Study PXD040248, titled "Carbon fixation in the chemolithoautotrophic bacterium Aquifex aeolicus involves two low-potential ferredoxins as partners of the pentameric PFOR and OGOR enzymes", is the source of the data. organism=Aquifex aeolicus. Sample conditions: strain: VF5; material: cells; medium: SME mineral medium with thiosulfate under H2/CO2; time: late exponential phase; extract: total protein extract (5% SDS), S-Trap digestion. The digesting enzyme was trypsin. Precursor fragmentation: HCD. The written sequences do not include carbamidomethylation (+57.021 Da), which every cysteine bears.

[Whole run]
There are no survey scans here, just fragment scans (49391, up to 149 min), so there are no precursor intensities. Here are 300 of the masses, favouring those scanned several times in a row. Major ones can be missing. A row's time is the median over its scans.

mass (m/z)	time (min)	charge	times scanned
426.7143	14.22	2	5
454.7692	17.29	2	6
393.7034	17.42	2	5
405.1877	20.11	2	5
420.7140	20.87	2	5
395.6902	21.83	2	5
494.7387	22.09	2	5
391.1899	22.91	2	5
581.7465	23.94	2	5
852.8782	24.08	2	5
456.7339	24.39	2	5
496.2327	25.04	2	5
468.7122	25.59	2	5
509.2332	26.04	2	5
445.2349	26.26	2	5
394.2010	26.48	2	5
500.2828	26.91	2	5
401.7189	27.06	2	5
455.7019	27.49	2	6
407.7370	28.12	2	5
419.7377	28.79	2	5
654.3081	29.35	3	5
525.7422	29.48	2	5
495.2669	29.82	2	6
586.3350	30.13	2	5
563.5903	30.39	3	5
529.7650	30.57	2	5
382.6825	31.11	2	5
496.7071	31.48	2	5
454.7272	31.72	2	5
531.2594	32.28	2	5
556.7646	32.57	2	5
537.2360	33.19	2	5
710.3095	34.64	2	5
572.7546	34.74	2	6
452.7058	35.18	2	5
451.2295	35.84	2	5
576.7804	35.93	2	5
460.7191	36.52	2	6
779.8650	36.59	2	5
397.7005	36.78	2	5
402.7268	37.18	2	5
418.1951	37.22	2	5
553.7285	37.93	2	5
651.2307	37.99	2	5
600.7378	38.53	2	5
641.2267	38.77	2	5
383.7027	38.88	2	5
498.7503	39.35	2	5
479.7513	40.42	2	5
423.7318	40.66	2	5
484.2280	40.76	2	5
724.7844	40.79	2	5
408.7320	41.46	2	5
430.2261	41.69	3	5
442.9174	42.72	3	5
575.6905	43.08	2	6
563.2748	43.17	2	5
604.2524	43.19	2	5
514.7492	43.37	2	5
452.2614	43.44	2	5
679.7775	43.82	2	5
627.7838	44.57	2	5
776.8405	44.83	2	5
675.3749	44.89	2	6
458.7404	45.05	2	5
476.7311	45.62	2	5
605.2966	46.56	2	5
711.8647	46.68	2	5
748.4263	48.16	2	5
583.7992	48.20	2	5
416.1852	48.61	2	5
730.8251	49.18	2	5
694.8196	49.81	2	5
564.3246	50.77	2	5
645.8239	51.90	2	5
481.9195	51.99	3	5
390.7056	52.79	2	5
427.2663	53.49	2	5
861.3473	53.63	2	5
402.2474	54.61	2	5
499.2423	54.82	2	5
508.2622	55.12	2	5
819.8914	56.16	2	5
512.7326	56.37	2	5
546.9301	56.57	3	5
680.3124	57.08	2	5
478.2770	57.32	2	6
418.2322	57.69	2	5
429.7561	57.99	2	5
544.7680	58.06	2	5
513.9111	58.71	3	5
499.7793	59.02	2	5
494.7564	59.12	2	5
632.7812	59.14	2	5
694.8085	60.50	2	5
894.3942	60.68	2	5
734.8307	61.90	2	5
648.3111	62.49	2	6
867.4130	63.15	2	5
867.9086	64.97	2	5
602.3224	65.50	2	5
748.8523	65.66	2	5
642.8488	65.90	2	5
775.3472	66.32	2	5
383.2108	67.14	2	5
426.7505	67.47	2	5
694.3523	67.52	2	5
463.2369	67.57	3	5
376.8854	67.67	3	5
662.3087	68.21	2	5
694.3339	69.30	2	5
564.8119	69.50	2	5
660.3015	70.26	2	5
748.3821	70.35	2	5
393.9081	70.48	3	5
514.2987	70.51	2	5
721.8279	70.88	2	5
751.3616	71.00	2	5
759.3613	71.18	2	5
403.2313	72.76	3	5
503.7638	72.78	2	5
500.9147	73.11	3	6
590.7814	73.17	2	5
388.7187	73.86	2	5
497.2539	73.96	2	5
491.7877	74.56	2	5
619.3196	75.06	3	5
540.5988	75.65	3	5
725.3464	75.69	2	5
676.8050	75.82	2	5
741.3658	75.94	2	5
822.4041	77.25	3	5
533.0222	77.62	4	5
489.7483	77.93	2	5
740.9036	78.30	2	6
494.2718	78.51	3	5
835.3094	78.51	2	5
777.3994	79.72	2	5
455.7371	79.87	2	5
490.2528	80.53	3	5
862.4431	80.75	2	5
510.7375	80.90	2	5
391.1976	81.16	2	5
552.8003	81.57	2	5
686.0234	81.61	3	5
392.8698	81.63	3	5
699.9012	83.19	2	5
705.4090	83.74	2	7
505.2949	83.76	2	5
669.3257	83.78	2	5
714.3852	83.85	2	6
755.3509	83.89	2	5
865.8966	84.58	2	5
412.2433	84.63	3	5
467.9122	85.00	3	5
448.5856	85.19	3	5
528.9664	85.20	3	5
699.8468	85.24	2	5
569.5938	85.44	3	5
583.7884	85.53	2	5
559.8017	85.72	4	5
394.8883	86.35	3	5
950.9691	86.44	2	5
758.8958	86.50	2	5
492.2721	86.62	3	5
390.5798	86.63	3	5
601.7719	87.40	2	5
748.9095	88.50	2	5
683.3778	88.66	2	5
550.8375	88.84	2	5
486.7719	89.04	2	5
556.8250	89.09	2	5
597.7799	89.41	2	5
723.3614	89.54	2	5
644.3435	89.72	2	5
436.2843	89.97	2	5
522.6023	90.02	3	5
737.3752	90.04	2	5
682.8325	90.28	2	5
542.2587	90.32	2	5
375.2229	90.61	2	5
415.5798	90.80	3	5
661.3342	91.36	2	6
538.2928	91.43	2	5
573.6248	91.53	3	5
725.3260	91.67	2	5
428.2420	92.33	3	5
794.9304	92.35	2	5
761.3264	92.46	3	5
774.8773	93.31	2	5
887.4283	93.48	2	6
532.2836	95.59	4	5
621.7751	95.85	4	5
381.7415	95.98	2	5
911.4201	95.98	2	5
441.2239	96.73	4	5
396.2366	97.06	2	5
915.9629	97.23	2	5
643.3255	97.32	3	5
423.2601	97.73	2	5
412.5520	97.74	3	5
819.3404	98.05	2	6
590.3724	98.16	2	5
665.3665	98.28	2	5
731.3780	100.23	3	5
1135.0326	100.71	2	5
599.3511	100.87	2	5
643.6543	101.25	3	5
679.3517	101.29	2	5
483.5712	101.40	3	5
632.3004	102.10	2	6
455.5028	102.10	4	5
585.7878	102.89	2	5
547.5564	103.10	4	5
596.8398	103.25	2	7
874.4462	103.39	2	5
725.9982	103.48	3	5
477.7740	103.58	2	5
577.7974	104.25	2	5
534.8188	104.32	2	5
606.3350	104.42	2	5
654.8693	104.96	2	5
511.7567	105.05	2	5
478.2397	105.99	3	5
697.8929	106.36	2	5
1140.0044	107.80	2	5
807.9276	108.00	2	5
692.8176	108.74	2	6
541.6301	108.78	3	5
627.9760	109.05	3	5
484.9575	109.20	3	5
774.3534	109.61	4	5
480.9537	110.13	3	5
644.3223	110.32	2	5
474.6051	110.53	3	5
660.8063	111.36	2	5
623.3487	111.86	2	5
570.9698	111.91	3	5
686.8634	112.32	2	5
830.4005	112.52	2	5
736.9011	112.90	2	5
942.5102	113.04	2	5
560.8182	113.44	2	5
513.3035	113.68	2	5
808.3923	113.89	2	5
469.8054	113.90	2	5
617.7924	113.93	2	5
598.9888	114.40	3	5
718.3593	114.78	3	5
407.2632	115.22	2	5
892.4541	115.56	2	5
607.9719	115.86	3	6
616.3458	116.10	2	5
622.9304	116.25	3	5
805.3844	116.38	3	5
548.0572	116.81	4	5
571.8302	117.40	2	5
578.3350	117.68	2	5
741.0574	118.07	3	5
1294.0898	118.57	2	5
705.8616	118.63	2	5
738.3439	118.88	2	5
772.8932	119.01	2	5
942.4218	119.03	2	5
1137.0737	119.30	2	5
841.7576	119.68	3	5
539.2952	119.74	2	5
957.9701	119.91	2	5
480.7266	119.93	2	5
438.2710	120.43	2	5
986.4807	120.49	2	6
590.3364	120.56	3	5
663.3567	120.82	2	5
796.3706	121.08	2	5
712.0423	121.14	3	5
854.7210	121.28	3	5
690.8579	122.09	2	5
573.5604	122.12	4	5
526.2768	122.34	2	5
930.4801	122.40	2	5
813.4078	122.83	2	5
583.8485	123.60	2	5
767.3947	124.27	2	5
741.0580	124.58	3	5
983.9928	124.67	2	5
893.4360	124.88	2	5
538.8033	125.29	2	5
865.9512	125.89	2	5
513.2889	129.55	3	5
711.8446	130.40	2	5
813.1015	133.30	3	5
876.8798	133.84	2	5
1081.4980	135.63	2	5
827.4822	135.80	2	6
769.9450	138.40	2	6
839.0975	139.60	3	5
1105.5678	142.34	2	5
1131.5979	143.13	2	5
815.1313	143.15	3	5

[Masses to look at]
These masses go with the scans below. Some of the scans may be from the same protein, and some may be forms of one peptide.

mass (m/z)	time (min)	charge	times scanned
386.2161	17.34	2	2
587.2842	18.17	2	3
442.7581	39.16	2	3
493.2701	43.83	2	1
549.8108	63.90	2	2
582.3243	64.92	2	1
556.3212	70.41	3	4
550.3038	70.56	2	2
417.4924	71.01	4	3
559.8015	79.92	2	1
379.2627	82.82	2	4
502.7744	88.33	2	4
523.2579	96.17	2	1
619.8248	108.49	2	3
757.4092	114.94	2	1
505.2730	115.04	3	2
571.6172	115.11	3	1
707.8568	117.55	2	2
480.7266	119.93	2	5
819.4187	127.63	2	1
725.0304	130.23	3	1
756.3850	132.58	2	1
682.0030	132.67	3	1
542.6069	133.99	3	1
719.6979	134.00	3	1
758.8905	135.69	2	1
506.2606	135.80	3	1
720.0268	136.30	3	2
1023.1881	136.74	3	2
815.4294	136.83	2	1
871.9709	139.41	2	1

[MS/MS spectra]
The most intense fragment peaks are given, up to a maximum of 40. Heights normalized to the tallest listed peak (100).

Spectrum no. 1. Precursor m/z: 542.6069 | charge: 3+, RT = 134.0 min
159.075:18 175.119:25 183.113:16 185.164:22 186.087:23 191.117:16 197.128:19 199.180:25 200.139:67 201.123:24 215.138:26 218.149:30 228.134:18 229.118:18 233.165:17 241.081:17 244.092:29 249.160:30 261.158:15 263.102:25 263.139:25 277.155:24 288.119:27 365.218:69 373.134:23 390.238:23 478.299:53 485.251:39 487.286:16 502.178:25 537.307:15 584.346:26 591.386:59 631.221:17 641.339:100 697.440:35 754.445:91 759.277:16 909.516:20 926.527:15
Identified fragments: {"y3 2+": 183.113, "y2-H2O": 200.139, "y2-NH3": 201.123, "y2": 218.149, "b2": 244.092, "y3": 365.218, "b3": 373.134, "LYI internal": 390.238, "y4": 478.299, "b4": 502.178, "YILF internal": 537.307, "y5": 591.386, "b5": 631.221, "y6": 754.445, "b6": 759.277}
Putative peptide: NEEEEQLYILFAK
P(correct): 99%

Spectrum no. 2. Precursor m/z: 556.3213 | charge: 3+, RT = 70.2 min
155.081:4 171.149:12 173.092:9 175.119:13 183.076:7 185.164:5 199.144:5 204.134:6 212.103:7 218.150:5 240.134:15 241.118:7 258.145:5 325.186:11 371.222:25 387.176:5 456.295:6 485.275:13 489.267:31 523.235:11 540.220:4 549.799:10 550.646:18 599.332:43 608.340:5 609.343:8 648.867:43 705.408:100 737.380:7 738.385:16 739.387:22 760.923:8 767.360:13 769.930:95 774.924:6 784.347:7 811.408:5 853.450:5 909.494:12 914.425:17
Identified fragments: {"VV-CO internal": 171.149, "y1": 175.119, "VV internal": 199.144, "b2-H2O": 240.134, "b2-NH3": 241.118, "b2": 258.145, "y4": 456.295, "y8 2+": 485.275, "y9 2+": 549.799, "precursor-NH3 3+": 550.646, "y10 2+": 599.332, "y11 2+": 648.867, "y12 2+": 705.408, "y13-H2O 2+": 760.923, "y13 2+": 769.930, "y7-NH3": 853.450, "b8-NH3": 909.494}
Putative peptide: KELVVEVEERPIAR
P(correct): 99%

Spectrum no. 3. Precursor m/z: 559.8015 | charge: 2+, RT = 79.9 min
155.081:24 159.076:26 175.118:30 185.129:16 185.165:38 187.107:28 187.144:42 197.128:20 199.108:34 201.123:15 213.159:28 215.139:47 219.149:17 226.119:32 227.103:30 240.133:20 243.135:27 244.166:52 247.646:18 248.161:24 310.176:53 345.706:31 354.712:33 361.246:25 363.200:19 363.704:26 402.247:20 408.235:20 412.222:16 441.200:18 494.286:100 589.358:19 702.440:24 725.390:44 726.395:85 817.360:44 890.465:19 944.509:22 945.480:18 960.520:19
Identified fragments: {"b2": 159.076, "y2": 248.161, "y3": 361.246, "y5": 589.358, "y6": 702.440, "y8": 960.520}
Putative peptide: SAEELVEITK
P(correct): 75%
Could also be: something else, 25%

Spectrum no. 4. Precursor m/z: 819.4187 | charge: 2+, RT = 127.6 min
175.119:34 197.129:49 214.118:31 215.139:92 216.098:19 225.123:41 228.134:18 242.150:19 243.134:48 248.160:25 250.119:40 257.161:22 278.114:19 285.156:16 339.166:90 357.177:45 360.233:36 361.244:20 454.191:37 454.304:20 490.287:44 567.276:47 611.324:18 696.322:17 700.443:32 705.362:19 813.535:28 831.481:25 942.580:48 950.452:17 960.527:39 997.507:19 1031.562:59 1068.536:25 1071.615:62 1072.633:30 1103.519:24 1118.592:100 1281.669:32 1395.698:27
Identified fragments: {"a2": 215.139, "b2-H2O": 225.123, "LN internal": 228.134, "b2": 243.134, "y2": 248.160, "NY-CO internal": 250.119, "NY internal": 278.114, "b3-H2O": 339.166, "b3": 357.177, "y3": 361.244, "y4": 490.287, "y7": 831.481, "y8": 960.527, "y9": 1031.562, "y10": 1118.592, "y12": 1395.698}
Putative peptide: ELNYSAEELVEITK
P(correct): 99%

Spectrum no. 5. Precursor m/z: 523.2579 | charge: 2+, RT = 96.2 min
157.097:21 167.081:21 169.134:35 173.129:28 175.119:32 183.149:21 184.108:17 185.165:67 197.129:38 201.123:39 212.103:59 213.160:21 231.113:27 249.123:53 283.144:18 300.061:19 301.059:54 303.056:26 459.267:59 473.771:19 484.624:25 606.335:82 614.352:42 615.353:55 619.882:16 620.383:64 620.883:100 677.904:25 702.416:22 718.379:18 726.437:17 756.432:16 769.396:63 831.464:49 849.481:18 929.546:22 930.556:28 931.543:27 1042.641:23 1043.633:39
Identified fragments: {"y1": 175.119, "a2": 249.123, "y4": 459.267, "y5": 606.335, "y6": 769.396}
Putative peptide: EFYFNAVR
P(correct): 99%

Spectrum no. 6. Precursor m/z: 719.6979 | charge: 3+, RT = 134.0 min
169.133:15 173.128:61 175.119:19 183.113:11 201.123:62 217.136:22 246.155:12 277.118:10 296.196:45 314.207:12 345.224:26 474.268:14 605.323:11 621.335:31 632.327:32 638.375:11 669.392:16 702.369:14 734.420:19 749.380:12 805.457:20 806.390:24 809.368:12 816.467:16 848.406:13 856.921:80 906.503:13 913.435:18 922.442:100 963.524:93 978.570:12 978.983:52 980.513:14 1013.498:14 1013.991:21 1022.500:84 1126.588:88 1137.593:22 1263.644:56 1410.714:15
Identified fragments: {"a2": 173.128, "y1": 175.119, "b2-H2O": 183.113, "b2": 201.123, "FE internal": 277.118, "b3-H2O": 296.196, "b3": 314.207, "y3": 345.224, "y4": 474.268, "y5": 621.335, "y11 2+": 632.327, "y6": 734.420, "y13 2+": 749.380, "y7": 805.457, "y15-NH3 2+": 848.406, "y15 2+": 856.921, "y8": 906.503, "y16-H2O 2+": 913.435, "y16 2+": 922.442, "y9": 963.524, "y17 2+": 978.983, "y18-NH3 2+": 1013.991, "y18 2+": 1022.500, "y10": 1126.588, "y11": 1263.644, "y12": 1410.714}
Putative peptide: ISIMTNSFHYGTAIFEGIR
P(correct): 99%

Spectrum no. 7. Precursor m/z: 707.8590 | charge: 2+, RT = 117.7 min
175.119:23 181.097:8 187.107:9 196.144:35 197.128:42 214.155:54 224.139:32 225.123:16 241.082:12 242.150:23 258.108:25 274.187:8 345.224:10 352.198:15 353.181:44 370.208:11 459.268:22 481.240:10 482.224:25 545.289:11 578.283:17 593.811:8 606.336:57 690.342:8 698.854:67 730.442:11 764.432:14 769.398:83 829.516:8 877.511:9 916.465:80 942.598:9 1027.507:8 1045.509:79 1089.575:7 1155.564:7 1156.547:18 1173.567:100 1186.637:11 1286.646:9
Against scan 5, this peptide measures about 369.20 Da heavier. Recurring here: scan 5's y1, y4, y5 and y6.
Identified fragments: {"y1": 175.119, "a2": 214.155, "b2-H2O": 224.139, "b2-NH3": 225.123, "b2": 242.150, "QE internal": 258.108, "y2": 274.187, "y3": 345.224, "b3-H2O": 352.198, "b3-NH3": 353.181, "b3": 370.208, "y4": 459.268, "b4-H2O": 481.240, "b4-NH3": 482.224, "y9-H2O 2+": 578.283, "y5": 606.336, "precursor-H2O 2+": 698.854, "y6": 769.398, "y7": 916.465, "y8-H2O": 1027.507, "y8": 1045.509, "y9-H2O": 1155.564, "y9-NH3": 1156.547, "y9": 1173.567, "y10": 1286.646}
Putative peptide: QLQEFYFNAVR
P(correct): 99%

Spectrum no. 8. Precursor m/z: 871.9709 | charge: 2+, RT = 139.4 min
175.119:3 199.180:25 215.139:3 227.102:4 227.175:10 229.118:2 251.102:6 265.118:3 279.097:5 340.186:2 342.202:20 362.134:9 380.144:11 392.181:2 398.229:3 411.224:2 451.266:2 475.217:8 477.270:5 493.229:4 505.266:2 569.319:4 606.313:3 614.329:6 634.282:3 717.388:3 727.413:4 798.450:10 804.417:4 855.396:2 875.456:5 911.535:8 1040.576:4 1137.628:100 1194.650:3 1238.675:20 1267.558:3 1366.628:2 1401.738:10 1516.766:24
Identified fragments: {"y1": 175.119, "a2": 199.180, "PE internal": 227.102, "b2": 227.175, "ID internal": 229.118, "DY-CO internal": 251.102, "YT internal": 265.118, "DY internal": 279.097, "PEI internal": 340.186, "b3": 342.202, "DYT-H2O internal": 362.134, "DYT internal": 380.144, "IDY internal": 392.181, "PEIA internal": 411.224, "y3": 451.266, "a4": 477.270, "IDYT internal": 493.229, "b4": 505.266, "y9 2+": 569.319, "b5": 606.313, "y4": 614.329, "y5": 727.413, "y6": 798.450, "y7": 911.535, "y8": 1040.576, "y9": 1137.628, "y10": 1238.675, "y11": 1401.738, "y12": 1516.766}
Putative peptide: LIDYTPEIAIYLYR
P(correct): 99%
Further peaks fit a co-eluting peptide: GLVEHFGDPEGEVLFIASGTAAAQAK (3+, m/z 872.11): y8 717.388, y9 804.417, b8 855.396, y10 875.456, b12 1267.558, b13 1366.628

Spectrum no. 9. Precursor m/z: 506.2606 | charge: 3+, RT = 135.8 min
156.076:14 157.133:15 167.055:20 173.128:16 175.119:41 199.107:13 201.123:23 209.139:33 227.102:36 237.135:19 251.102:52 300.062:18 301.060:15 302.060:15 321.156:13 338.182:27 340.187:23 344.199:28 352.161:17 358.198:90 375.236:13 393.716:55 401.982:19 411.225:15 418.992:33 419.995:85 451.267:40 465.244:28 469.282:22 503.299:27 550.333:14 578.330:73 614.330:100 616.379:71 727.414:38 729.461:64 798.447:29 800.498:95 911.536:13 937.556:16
Compared with scan 8, this peptide measures about 226.17 Da lighter. Shared peaks include scan 8's y1, y3, y4, y5, y6 and y7.
Identified fragments: {"y1": 175.119, "a2": 251.102, "y2-NH3": 321.156, "y2": 338.182, "PEI internal": 340.187, "PEIA internal": 411.225, "y3": 451.267, "y4": 614.330, "y5": 727.414, "y6": 798.447, "y7": 911.536}
Putative peptide: DYTPEIAIYLYR
P(correct): 99%

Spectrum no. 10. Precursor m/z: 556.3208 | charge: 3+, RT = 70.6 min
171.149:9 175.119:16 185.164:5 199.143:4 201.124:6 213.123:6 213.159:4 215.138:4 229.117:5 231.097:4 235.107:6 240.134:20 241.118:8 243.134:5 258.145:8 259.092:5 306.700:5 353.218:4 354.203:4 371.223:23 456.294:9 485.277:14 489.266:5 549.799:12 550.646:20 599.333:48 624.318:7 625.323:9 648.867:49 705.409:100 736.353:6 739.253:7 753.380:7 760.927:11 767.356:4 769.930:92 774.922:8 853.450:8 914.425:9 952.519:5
The same precursor as scan 2 and at about the same time. The peaks in common include that scan's y1, y4, y8 2+, y9 2+, y10 2+, y11 2+, y12 2+ and y13 2+.
Identified fragments: {"VV-CO internal": 171.149, "y1": 175.119, "LV-CO internal": 185.164, "VV internal": 199.143, "VE-CO internal": 201.124, "LV internal": 213.159, "EL-CO internal": 215.138, "VE internal": 229.117, "EE-CO internal": 231.097, "b2-H2O": 240.134, "b2-NH3": 241.118, "EL internal": 243.134, "b2": 258.145, "EE internal": 259.092, "y5 2+": 306.700, "b3-H2O": 353.218, "b3-NH3": 354.203, "y4": 456.294, "y8 2+": 485.277, "y9 2+": 549.799, "precursor-NH3 3+": 550.646, "y10 2+": 599.333, "y11 2+": 648.867, "y12 2+": 705.409, "y13-H2O 2+": 760.927, "y13 2+": 769.930, "y7-NH3": 853.450, "y8-NH3": 952.519}
Putative peptide: KELVVEVEERPIAR
P(correct): 99%

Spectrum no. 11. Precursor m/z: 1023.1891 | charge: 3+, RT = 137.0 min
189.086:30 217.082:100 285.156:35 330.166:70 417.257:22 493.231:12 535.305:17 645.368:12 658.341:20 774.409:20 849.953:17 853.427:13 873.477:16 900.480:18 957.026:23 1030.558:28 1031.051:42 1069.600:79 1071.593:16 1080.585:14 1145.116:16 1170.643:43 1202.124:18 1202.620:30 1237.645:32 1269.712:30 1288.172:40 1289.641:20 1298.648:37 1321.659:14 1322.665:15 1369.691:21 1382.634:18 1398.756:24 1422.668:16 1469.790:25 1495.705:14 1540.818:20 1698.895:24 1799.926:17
Identified fragments: {"a2": 189.086, "b2": 217.082, "b3": 330.166, "y3": 417.257, "b4": 493.231, "y9 2+": 535.305, "y5": 645.368, "y6": 774.409, "y16 2+": 849.953, "y7": 873.477, "y17 2+": 900.480, "y18 2+": 957.026, "y19 2+": 1030.558, "y19 2+ isotope": 1031.051, "y9": 1069.600, "y20-NH3 2+": 1071.593, "y10": 1170.643, "y22 2+": 1202.124, "y22 2+ isotope": 1202.620, "y23 2+": 1237.645, "y11": 1269.712, "y24 2+": 1288.172, "y25 2+": 1369.691, "y12": 1398.756, "y13": 1469.790, "y14": 1540.818, "y16": 1698.895, "y17": 1799.926}
Putative peptide: SELYTADEVFLTGTAAEVTPVVEIDNRK
P(correct): 99%

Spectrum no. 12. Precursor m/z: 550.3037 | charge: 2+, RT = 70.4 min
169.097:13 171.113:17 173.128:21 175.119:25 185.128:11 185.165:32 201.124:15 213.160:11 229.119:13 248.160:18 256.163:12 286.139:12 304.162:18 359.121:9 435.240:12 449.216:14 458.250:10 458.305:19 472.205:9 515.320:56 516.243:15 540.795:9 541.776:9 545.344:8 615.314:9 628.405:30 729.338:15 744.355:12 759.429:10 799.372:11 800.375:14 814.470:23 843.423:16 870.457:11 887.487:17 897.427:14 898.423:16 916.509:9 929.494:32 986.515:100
Identified fragments: {"b2": 171.113, "y2": 248.160, "b3": 286.139, "GN[+0.9840]GE internal": 359.121, "b5": 472.205, "y5": 515.320, "y6": 628.405, "y8": 814.470, "y9": 929.494, "y10": 986.515}
Putative peptide: IGN[+0.9840]GEIGPITK
P(correct): 99%

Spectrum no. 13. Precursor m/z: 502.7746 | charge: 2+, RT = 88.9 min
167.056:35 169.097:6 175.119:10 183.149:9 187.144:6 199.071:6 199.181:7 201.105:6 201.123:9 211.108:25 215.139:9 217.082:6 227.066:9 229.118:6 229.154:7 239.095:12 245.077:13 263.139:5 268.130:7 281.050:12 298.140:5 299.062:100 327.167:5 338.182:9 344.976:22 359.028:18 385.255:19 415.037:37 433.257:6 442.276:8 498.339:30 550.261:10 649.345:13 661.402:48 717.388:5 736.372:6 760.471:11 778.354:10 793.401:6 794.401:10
Identified fragments: {"a2": 217.082, "b2-H2O": 227.066, "y2": 229.154, "b2": 245.077, "y3": 385.255, "YIR internal": 433.257, "y4": 498.339, "y5": 661.402, "y6": 760.471}
Putative peptide: EDVYIRPI
P(correct): 99%

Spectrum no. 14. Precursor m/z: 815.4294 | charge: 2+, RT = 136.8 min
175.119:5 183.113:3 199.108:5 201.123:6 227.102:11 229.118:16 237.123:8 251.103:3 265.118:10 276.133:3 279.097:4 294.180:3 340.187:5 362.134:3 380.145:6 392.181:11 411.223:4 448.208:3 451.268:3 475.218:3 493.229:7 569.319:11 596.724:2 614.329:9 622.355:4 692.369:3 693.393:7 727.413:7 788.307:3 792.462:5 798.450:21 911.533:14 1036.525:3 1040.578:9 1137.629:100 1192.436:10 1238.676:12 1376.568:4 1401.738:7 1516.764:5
Compared with scan 8, this peptide measures about 113.08 Da lighter. Shared peaks include scan 8's y6, y7, y8, y9, y9 2+, y10, y11 and y12. Shifted by that mass: scan 8's b3 to 229.118 (b2 here), b4 to 392.181 (b3 here), b5 to 493.229 (b4 here).
Identified fragments: {"y1": 175.119, "TP internal": 199.108, "a2": 201.123, "PE internal": 227.102, "b2": 229.118, "YT-CO internal": 237.123, "DY-CO internal": 251.103, "YT internal": 265.118, "DY internal": 279.097, "PEI internal": 340.187, "DYT-H2O internal": 362.134, "DYT internal": 380.145, "b3": 392.181, "PEIA internal": 411.223, "y3": 451.268, "b4-H2O": 475.218, "b4": 493.229, "y9 2+": 569.319, "y4": 614.329, "y11-H2O 2+": 692.369, "y5": 727.413, "y6": 798.450, "y7": 911.533, "y8": 1040.578, "y9": 1137.629, "y10": 1238.676, "y11": 1401.738, "y12": 1516.764}
Putative peptide: IDYTPEIAIYLYR
P(correct): 99%

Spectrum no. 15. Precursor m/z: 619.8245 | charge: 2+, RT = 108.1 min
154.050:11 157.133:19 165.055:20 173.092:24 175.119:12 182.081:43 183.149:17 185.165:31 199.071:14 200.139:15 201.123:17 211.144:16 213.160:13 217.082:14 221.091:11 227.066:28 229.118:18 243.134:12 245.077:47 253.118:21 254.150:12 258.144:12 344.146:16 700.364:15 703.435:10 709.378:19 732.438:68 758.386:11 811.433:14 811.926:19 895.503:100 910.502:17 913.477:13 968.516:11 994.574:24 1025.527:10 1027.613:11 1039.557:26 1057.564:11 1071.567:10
Against scan 13, the neutral mass is about 234.10 Da heavier. The peaks in common include that scan's b2. Shifted by that mass: that scan's y4 to 732.438 (y6 here), y5 to 895.503 (y7 here), y6 to 994.574 (y8 here).
Identified fragments: {"y1": 182.081, "PI-CO internal": 183.149, "PI internal": 211.144, "a2": 217.082, "b2-H2O": 227.066, "b2": 245.077, "y2": 253.118, "b3": 344.146, "y6": 732.438, "b6-H2O": 758.386, "y7": 895.503, "b8-H2O": 968.516, "y8": 994.574, "b9-H2O": 1039.557, "b9": 1057.564}
Putative peptide: EDVYIRPIAY
P(correct): 99%

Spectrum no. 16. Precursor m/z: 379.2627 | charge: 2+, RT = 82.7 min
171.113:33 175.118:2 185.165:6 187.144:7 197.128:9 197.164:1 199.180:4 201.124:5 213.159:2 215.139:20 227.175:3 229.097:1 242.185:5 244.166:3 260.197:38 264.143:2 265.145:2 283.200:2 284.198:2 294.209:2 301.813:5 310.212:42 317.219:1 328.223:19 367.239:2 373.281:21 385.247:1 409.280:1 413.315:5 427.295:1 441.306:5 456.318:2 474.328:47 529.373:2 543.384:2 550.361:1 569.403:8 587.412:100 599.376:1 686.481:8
Identified fragments: {"b2": 171.113, "VI-CO internal": 185.165, "IT-CO internal": 187.144, "IT-H2O internal": 197.128, "LL-CO internal": 199.180, "VI internal": 213.159, "IT internal": 215.139, "LL internal": 227.175, "y2-H2O": 242.185, "y2": 260.197, "b3": 284.198, "y5 2+": 294.209, "ITL-H2O internal": 310.212, "ITL internal": 328.223, "y3": 373.281, "b4": 385.247, "ITLL internal": 441.306, "y4-H2O": 456.318, "y4": 474.328, "y5-H2O": 569.403, "y5": 587.412, "y6": 686.481}
Putative peptide: AVITLLK
P(correct): 99%

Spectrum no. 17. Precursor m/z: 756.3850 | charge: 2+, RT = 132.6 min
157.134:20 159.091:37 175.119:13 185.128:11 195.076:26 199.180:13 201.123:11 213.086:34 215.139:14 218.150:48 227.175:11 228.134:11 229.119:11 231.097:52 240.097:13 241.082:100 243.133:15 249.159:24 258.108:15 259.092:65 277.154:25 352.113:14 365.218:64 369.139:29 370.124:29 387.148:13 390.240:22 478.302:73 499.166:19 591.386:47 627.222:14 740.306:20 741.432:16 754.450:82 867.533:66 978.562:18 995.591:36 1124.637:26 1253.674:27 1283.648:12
Against scan 1, the neutral mass is about 114.04 Da lighter. The peaks in common include that scan's y2, y3, y4, y5 and y6. Moved by the same mass: scan 1's b3 to 259.092 (b2 here).
Identified fragments: {"IL-CO internal": 199.180, "y2-NH3": 201.123, "y2": 218.150, "IL internal": 227.175, "a2": 231.097, "EQ-H2O internal": 240.097, "b2-H2O": 241.082, "LY-CO internal": 249.159, "EQ internal": 258.108, "b2": 259.092, "LY internal": 277.154, "y3": 365.218, "EEQ-H2O internal": 369.139, "b3-H2O": 370.124, "EEQ internal": 387.148, "LYI internal": 390.240, "y4": 478.302, "b4-H2O": 499.166, "y5": 591.386, "b5-H2O": 627.222, "b6-H2O": 740.306, "y6": 754.450, "y7": 867.533, "y8-NH3": 978.562, "y8": 995.591, "y9": 1124.637, "y10": 1253.674}
Putative peptide: EEEEQLYILFAK
P(correct): 99%

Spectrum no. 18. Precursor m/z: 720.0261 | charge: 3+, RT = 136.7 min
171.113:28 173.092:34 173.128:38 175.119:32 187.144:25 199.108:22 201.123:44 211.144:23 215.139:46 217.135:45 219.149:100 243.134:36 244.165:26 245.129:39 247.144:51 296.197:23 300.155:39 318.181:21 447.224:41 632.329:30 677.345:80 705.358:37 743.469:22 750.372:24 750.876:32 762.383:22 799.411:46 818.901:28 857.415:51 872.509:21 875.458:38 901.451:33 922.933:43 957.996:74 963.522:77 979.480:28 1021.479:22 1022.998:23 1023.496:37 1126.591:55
Against scan 6, the neutral mass is about 0.98 Da heavier. The peaks in common include scan 6's b2, y1, y9, y10 and y11 2+. Moved by the same mass, divided by the ion's charge: scan 6's y15 2+ to 857.415, y16 2+ to 922.933, y17 2+ to 979.480, y18 2+ to 1022.998.
Identified fragments: {"a2": 173.128, "y1": 175.119, "b2": 201.123, "b3-H2O": 296.197, "EGI internal": 300.155, "IFEG internal": 447.224, "y11 2+": 632.329, "y15 2+": 857.415, "y16 2+": 922.933, "y9": 963.522, "y17 2+": 979.480, "y18 2+": 1022.998, "y18 2+ isotope": 1023.496, "y10": 1126.591}
Putative peptide: ISIMTN[+0.9840]SFHYGTAIFEGIR
P(correct): 85%
Could also be: something else, 15%

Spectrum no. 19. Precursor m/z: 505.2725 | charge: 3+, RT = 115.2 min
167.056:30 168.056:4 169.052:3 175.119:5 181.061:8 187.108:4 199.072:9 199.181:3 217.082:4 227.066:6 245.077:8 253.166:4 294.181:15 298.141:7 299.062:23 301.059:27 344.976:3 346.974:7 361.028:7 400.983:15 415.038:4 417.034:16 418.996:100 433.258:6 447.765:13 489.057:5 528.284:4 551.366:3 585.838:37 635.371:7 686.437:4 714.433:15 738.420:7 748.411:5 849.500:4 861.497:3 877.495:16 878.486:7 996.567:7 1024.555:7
Identified fragments: {"a2": 217.082, "b2-H2O": 227.066, "b2": 245.077, "y2": 294.181, "YIR internal": 433.258, "y7 2+": 447.765, "y4": 528.284, "y9 2+": 585.838, "y10 2+": 635.371, "y6": 738.420, "y7-NH3": 877.495}
Putative peptide: EDVYIRPIAYFK
P(correct): 99%

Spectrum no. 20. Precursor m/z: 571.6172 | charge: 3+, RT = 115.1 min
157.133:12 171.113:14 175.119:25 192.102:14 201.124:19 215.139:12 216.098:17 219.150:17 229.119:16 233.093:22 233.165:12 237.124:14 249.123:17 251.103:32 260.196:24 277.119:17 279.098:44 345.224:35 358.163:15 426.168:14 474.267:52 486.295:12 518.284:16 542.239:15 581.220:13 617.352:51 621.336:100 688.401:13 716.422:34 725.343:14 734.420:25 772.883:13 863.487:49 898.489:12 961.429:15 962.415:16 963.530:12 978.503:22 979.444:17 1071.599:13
Relative to scan 6, the neutral mass is about 444.24 Da lighter. The peaks in common include that scan's y1, y3, y4, y5, y6 and y9.
Identified fragments: {"y1": 175.119, "b2": 216.098, "y3": 345.224, "y4": 474.267, "y5": 621.336, "y6": 734.420, "y9": 963.530}
Putative peptide: TNSFHYGTAIFEGIR
P(correct): 99%

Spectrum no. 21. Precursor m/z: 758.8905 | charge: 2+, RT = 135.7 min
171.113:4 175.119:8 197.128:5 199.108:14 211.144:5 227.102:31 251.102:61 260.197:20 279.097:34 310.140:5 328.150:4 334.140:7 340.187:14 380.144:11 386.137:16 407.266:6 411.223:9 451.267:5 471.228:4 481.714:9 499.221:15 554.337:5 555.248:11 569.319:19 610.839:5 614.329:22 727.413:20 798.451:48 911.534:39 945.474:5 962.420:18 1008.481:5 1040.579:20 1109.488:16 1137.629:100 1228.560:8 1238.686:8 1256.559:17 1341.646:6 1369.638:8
The same neutral mass as scan 9, in a different charge state and at about the same time. Recurring here: scan 9's y1, y3, y4, y5, y6 and y7.
Identified fragments: {"TP-CO internal": 171.113, "y1": 175.119, "TP internal": 199.108, "PE internal": 227.102, "a2": 251.102, "b2": 279.097, "TPE-H2O internal": 310.140, "TPE internal": 328.150, "PEI internal": 340.187, "b3": 380.144, "PEIA internal": 411.223, "y3": 451.267, "y9 2+": 569.319, "y10-H2O 2+": 610.839, "y4": 614.329, "y5": 727.413, "y6": 798.451, "y7": 911.534, "y8": 1040.579, "y9": 1137.629, "y10": 1238.686}
Putative peptide: DYTPEIAIYLYR
P(correct): 99%

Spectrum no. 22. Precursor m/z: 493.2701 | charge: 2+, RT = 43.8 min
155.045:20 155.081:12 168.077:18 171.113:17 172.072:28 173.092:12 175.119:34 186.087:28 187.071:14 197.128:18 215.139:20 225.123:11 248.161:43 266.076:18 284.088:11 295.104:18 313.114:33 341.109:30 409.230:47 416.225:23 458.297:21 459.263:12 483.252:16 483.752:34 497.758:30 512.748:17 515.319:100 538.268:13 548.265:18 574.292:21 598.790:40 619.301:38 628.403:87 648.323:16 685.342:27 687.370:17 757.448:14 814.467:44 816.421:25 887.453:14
Compared with scan 12, the neutral mass is about 114.07 Da lighter. The peaks in common include that scan's y2, y5, y6 and y8. Shifted by that mass: that scan's b3 to 172.072 (b2 here).
Identified fragments: {"b2-NH3": 155.045, "b2": 172.072, "y2": 248.161, "b4-NH3": 341.109, "y4": 458.297, "y5": 515.319, "y6": 628.403, "y7": 757.448, "y8": 814.467}
Putative peptide: GNGEIGPITK
P(correct): 99%

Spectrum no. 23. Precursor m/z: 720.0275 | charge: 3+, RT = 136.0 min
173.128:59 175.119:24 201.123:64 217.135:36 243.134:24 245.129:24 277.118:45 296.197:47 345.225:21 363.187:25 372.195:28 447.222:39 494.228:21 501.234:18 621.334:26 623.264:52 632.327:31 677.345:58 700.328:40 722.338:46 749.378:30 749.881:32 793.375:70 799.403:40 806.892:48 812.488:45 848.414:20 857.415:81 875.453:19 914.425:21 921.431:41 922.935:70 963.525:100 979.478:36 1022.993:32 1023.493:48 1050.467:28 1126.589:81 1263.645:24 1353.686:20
The same precursor as scan 18. The peaks in common include scan 18's y1, y9, y10, y11 2+, y15 2+, y16 2+, y17 2+ and y18 2+.
Identified fragments: {"a2": 173.128, "y1": 175.119, "b2": 201.123, "IM-CO internal": 217.135, "IM internal": 245.129, "FE internal": 277.118, "b3-H2O": 296.197, "y3": 345.225, "IFEG internal": 447.222, "y5": 621.334, "y11 2+": 632.327, "y13 2+": 749.378, "y13 2+ isotope": 749.881, "y14 2+": 806.892, "y15-H2O 2+": 848.414, "y15 2+": 857.415, "y16-NH3 2+": 914.425, "y16 2+": 922.935, "y9": 963.525, "y17 2+": 979.478, "y18 2+": 1022.993, "y18 2+ isotope": 1023.493, "y10": 1126.589, "y11": 1263.645}
Putative peptide: ISIMTN[+0.9840]SFHYGTAIFEGIR
P(correct): 98%

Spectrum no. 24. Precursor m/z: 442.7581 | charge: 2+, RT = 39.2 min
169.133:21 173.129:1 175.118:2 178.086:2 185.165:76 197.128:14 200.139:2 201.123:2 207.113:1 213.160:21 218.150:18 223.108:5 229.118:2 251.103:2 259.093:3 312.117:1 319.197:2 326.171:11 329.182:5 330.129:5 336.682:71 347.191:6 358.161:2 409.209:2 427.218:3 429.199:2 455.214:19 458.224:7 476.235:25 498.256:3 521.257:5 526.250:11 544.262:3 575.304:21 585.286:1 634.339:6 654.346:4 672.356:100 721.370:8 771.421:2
Identified fragments: {"VP-CO internal": 169.133, "a2": 185.165, "VP internal": 197.128, "y2-H2O": 200.139, "y2-NH3": 201.123, "b2": 213.160, "y2": 218.150, "VE internal": 229.118, "EE internal": 259.093, "EEA-H2O internal": 312.117, "PVE internal": 326.171, "y3-H2O": 329.182, "EEA internal": 330.129, "y6 2+": 336.682, "y3": 347.191, "VEE internal": 358.161, "VEEA internal": 429.199, "PVEE internal": 455.214, "y4-H2O": 458.224, "y4": 476.235, "PVEEA internal": 526.250, "y5": 575.304, "y6-H2O": 654.346, "y6": 672.356, "y7": 771.421}
Putative peptide: IVPVEEAK
P(correct): 99%
Further peaks fit a co-eluting peptide: YSISDTAK (2+, m/z 442.72): b2 251.103, y3 319.197, y5 521.257, y6 634.339, y7 721.370

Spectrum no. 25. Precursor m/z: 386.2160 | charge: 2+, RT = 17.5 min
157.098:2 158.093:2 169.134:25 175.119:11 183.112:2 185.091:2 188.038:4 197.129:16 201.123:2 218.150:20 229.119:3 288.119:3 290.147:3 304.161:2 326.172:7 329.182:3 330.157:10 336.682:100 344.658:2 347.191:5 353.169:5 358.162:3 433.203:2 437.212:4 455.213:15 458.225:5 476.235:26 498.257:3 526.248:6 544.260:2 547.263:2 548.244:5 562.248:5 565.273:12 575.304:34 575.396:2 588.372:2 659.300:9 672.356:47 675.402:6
Relative to scan 24, the neutral mass is about 113.08 Da lighter. The peaks in common include scan 24's y2, y3, y4, y5, y6 and y6 2+.
Identified fragments: {"a2": 169.134, "b2": 197.129, "y2-NH3": 201.123, "y2": 218.150, "VE internal": 229.119, "PVE internal": 326.172, "y3-H2O": 329.182, "y6 2+": 336.682, "y3": 347.191, "VEE internal": 358.162, "PVEE internal": 455.213, "y4-H2O": 458.225, "y4": 476.235, "PVEEA internal": 526.248, "y5": 575.304, "y6": 672.356}
Putative peptide: VPVEEAK
P(correct): 99%

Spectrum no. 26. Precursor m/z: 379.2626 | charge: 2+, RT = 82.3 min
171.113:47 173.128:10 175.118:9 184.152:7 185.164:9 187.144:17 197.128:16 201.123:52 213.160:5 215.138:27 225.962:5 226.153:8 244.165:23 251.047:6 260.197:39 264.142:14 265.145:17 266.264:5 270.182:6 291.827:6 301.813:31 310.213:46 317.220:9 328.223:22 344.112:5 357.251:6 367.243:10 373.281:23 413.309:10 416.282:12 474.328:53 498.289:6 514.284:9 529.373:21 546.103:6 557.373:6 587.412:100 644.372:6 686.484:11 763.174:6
Same precursor as scan 16 and at about the same time. Shared peaks include scan 16's b2, y2, y3, y4, y5 and y6.
Identified fragments: {"b2": 171.113, "y2": 260.197, "ITL-H2O internal": 310.213, "ITL internal": 328.223, "y3": 373.281, "y4": 474.328, "y5": 587.412, "y6": 686.484}
Putative peptide: AVITLLK
P(correct): 99%

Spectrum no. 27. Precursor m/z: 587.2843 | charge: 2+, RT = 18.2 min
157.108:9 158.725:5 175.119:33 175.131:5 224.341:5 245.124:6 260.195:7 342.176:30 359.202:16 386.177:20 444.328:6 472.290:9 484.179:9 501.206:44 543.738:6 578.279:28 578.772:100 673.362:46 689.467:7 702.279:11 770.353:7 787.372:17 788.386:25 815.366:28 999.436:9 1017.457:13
Identified fragments: {"y1-H2O": 157.108, "y1": 175.119, "y2-NH3": 245.124, "y3-NH3": 342.176, "y3": 359.202, "b3": 386.177, "y4": 472.290, "b4-NH3": 484.179, "b4": 501.206, "precursor-H2O 2+": 578.279, "precursor-NH3 2+": 578.772, "y6": 673.362, "b6": 702.279, "a7": 787.372, "y7": 788.386, "b7": 815.366, "b9": 999.436, "y9": 1017.457}
Putative peptide: RNDDNSIPSR
P(correct): 99%

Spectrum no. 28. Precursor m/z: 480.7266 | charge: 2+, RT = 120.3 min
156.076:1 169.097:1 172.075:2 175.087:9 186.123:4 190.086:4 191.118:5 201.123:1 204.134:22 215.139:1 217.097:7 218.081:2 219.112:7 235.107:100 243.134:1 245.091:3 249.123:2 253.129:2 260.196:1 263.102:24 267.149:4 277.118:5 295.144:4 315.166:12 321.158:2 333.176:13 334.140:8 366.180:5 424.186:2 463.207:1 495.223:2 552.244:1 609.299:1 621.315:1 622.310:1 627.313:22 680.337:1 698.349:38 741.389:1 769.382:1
Identified fragments: {"y2-H2O": 186.123, "FA-CO internal": 191.118, "y2": 204.134, "FA internal": 219.112, "a2": 235.107, "b2-H2O": 245.091, "FE-CO internal": 249.123, "b2": 263.102, "FF-CO internal": 267.149, "FE internal": 277.118, "FF internal": 295.144, "y3-H2O": 315.166, "y3": 333.176, "b3": 334.140, "FAF internal": 366.180, "FFE internal": 424.186, "AFFE internal": 495.223, "y5-H2O": 609.299, "y5": 627.313, "y6-H2O": 680.337, "y6": 698.349}
Putative peptide: DFAFFEGK
P(correct): 95%

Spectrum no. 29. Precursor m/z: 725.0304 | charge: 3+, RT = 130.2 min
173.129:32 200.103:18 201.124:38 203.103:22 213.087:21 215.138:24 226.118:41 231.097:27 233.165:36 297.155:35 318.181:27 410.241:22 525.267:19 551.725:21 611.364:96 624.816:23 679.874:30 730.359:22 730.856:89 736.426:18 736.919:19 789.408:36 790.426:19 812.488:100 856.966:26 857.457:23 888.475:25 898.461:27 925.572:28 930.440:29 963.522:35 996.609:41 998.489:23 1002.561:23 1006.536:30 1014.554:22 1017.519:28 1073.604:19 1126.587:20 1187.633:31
Relative to scan 6, the neutral mass is about 16.00 Da heavier. Shared peaks include scan 6's b2, y9 and y10. Moved by the same mass, divided by the ion's charge: scan 6's y16 2+ to 930.440.
Identified fragments: {"a2": 173.129, "b2": 201.124, "y16 2+": 930.440, "y9": 963.522, "y10": 1126.587}
Putative peptide: ISIM[+15.9949]TNSFHYGTAIFEGIR
P(correct): 60%
Could also be: something else, 40%
Further peaks fit a co-eluting peptide: DLPQALPVEVLQK (2+, m/z 725.42): b5 525.267, y7 812.488, y8 925.572, y9 996.609

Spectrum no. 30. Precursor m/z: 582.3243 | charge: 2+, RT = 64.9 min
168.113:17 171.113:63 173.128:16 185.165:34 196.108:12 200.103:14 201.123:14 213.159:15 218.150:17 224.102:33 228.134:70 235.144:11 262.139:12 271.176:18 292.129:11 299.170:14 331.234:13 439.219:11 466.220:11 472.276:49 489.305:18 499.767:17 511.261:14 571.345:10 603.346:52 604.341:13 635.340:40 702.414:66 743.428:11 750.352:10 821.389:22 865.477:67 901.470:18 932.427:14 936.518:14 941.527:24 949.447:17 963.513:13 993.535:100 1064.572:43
Identified fragments: {"b2": 171.113, "AGA internal": 200.103, "y2-NH3": 201.123, "y2": 218.150, "b3": 228.134, "a4": 271.176, "GAY internal": 292.129, "b4": 299.170, "y3": 331.234, "y5-NH3": 472.276, "y5": 489.305, "y6": 603.346, "y7": 702.414, "y8": 865.477, "y9": 936.518, "y10": 993.535, "y11": 1064.572}
Putative peptide: VAGAYVNSALAK
P(correct): 99%

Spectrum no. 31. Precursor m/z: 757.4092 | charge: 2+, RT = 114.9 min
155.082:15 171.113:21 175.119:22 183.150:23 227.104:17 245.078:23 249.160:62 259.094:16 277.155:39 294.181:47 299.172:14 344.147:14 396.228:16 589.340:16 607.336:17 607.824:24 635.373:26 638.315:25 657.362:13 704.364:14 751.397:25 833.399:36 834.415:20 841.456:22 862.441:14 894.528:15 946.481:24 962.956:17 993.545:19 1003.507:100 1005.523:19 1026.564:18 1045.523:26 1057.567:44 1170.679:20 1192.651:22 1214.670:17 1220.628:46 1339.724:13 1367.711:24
The same neutral mass as scan 19, at another charge and at about the same time. The peaks in common include scan 19's b2, y2 and y10 2+.
Identified fragments: {"b2": 245.078, "y2-NH3": 277.155, "y2": 294.181, "b3": 344.147, "y10 2+": 635.373, "y7": 894.528, "b9": 1057.567, "y9": 1170.679, "a10": 1192.651, "b10": 1220.628, "b11": 1367.711}
Putative peptide: EDVYIRPIAYFK
P(correct): 99%

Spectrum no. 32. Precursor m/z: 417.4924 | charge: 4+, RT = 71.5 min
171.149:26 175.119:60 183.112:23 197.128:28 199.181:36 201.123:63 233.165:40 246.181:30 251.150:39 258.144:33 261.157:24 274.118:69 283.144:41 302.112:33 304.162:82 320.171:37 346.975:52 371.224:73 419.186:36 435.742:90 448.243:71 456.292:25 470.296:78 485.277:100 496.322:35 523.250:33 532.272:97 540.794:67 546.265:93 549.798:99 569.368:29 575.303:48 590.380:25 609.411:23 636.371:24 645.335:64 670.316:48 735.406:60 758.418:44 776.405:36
Same neutral mass as scan 10, at another charge. Shared peaks include scan 10's b2, y1, y4, y8 2+ and y9 2+.
Identified fragments: {"y1": 175.119, "b2": 258.144, "b3": 371.224, "y7 2+": 435.742, "y4": 456.292, "b4": 470.296, "y8 2+": 485.277, "y9-H2O 2+": 540.794, "y9 2+": 549.798, "b5": 569.368}
Putative peptide: KELVVEVEERPIAR
P(correct): 99%

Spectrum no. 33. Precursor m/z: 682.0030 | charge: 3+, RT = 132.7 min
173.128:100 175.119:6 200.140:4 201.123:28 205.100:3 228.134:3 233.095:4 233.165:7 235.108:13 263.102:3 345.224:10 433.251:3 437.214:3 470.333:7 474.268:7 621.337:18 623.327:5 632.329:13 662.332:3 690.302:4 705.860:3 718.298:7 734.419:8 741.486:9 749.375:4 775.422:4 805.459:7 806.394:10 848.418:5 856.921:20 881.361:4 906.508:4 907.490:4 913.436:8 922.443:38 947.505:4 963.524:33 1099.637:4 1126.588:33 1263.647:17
Against scan 6, this peptide measures about 113.08 Da lighter. Shared peaks include scan 6's y8, y9, y10, y11, y11 2+, y13 2+, y15 2+ and y16 2+. Moved by the same mass: that scan's b3 to 201.123 (b2 here).
Identified fragments: {"a2": 173.128, "y1": 175.119, "b2": 201.123, "MT-CO internal": 205.100, "MT internal": 233.095, "SF internal": 235.108, "y3": 345.224, "y4": 474.268, "y5": 621.337, "y11-H2O 2+": 623.327, "y11 2+": 632.329, "y12 2+": 705.860, "y6": 734.419, "y13 2+": 749.375, "y7": 805.459, "y14 2+": 806.394, "y15-NH3 2+": 848.418, "y15 2+": 856.921, "y8": 906.508, "y16-H2O 2+": 913.436, "y16 2+": 922.443, "y9": 963.524, "y10": 1126.588, "y11": 1263.647}
Putative peptide: SIMTNSFHYGTAIFEGIR
P(correct): 99%

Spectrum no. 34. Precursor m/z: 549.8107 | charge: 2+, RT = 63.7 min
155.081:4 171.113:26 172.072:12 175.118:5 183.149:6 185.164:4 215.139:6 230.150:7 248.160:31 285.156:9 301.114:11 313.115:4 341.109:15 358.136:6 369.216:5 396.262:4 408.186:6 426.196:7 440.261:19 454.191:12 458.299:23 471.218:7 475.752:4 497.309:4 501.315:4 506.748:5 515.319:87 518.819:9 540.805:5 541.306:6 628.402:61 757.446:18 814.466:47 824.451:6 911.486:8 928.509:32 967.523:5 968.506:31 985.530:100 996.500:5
Relative to scan 12, this peptide measures about 0.99 Da lighter. The peaks in common include scan 12's b2, y2, y5, y6 and y8. Moved by the same mass: scan 12's b3 to 285.156, b5 to 471.218, y9 to 928.509, y10 to 985.530.
Identified fragments: {"GP internal": 155.081, "b2": 171.113, "GN internal": 172.072, "IT internal": 215.139, "y2-H2O": 230.150, "y2": 248.160, "b3": 285.156, "NGE internal": 301.114, "GNGE internal": 358.136, "GPIT internal": 369.216, "b5-NH3": 454.191, "y4": 458.299, "b5": 471.218, "y5-H2O": 497.309, "y5": 515.319, "precursor-H2O 2+": 540.805, "precursor-H2O 2+ isotope": 541.306, "y6": 628.402, "y7": 757.446, "y8": 814.466, "y9-NH3": 911.486, "y9": 928.509, "y10-H2O": 967.523, "y10-NH3": 968.506, "y10": 985.530}
Putative peptide: IGNGEIGPITK
P(correct): 99%

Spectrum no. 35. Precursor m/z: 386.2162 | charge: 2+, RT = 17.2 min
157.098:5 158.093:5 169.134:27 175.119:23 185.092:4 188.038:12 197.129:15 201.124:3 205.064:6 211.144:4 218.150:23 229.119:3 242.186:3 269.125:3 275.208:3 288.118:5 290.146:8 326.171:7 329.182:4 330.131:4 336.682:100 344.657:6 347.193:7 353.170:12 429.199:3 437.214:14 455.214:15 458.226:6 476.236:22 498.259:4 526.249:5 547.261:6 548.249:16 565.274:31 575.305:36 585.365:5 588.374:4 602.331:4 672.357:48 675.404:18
Same precursor as scan 25 and at about the same time. Recurring here: scan 25's b2, y2, y3, y4, y5, y6 and y6 2+.
Identified fragments: {"a2": 169.134, "b2": 197.129, "y2-NH3": 201.124, "y2": 218.150, "VE internal": 229.119, "PVE internal": 326.171, "y3-H2O": 329.182, "EEA internal": 330.131, "y6 2+": 336.682, "y3": 347.193, "VEEA internal": 429.199, "PVEE internal": 455.214, "y4-H2O": 458.226, "y4": 476.236, "PVEEA internal": 526.249, "y5": 575.305, "y6": 672.357}
Putative peptide: VPVEEAK
P(correct): 99%

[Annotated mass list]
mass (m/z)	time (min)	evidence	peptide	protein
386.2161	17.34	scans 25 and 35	VPVEEAK	ilvE
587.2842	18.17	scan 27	RNDDNSIPSR	ilvE
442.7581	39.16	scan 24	IVPVEEAK	ilvE
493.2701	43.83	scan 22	GNGEIGPITK	ilvE
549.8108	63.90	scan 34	IGNGEIGPITK	ilvE
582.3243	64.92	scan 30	VAGAYVNSALAK	ilvE
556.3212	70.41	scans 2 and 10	KELVVEVEERPIAR	ilvE
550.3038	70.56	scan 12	IGN[+0.9840]GEIGPITK	ilvE
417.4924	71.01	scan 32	KELVVEVEERPIAR	ilvE
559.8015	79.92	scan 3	SAEELVEITK (uncertain)	ilvE, if the peptide is right
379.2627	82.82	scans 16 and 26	AVITLLK	ilvE
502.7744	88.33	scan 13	EDVYIRPI	ilvE
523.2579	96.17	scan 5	EFYFNAVR	ilvE
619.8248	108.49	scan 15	EDVYIRPIAY	ilvE
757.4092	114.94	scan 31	EDVYIRPIAYFK	ilvE
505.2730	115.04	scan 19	EDVYIRPIAYFK	ilvE
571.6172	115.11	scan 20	TNSFHYGTAIFEGIR	ilvE
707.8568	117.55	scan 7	QLQEFYFNAVR	ilvE
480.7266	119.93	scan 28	DFAFFEGK	ilvE
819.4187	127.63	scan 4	ELNYSAEELVEITK	ilvE
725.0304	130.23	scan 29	ISIM[+15.9949]TNSFHYGTAIFEGIR (uncertain)	ilvE, if the peptide is right
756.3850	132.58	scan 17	EEEEQLYILFAK	ilvE
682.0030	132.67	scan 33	SIMTNSFHYGTAIFEGIR	ilvE
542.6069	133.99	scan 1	NEEEEQLYILFAK	ilvE
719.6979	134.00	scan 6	ISIMTNSFHYGTAIFEGIR	ilvE
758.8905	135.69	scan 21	DYTPEIAIYLYR	ilvE
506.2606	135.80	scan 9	DYTPEIAIYLYR	ilvE
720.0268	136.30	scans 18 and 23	ISIMTN[+0.9840]SFHYGTAIFEGIR	ilvE
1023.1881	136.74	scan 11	SELYTADEVFLTGTAAEVTPVVEIDNRK	ilvE
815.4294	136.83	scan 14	IDYTPEIAIYLYR	ilvE
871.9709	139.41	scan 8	LIDYTPEIAIYLYR	ilvE

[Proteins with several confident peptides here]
- Scans 1, 2, 4, 5, 6, 7, 8, 9, 10, 11, 12, 13, 14, 15, 16, 17, 18, 19, 20, 21, 22, 23, 24, 25, 26, 27, 28, 30, 31, 32, 33, 34 and 35: 24 peptides of Probable branched-chain-amino-acid aminotransferase (ilvE, O67733). These scans cover residues 8-42, 46-58, 74-87, 97-108, 116-129, 149-158, 161-172 and 225-295 of its 311 residues. Scans 3 and 29 may belong here too.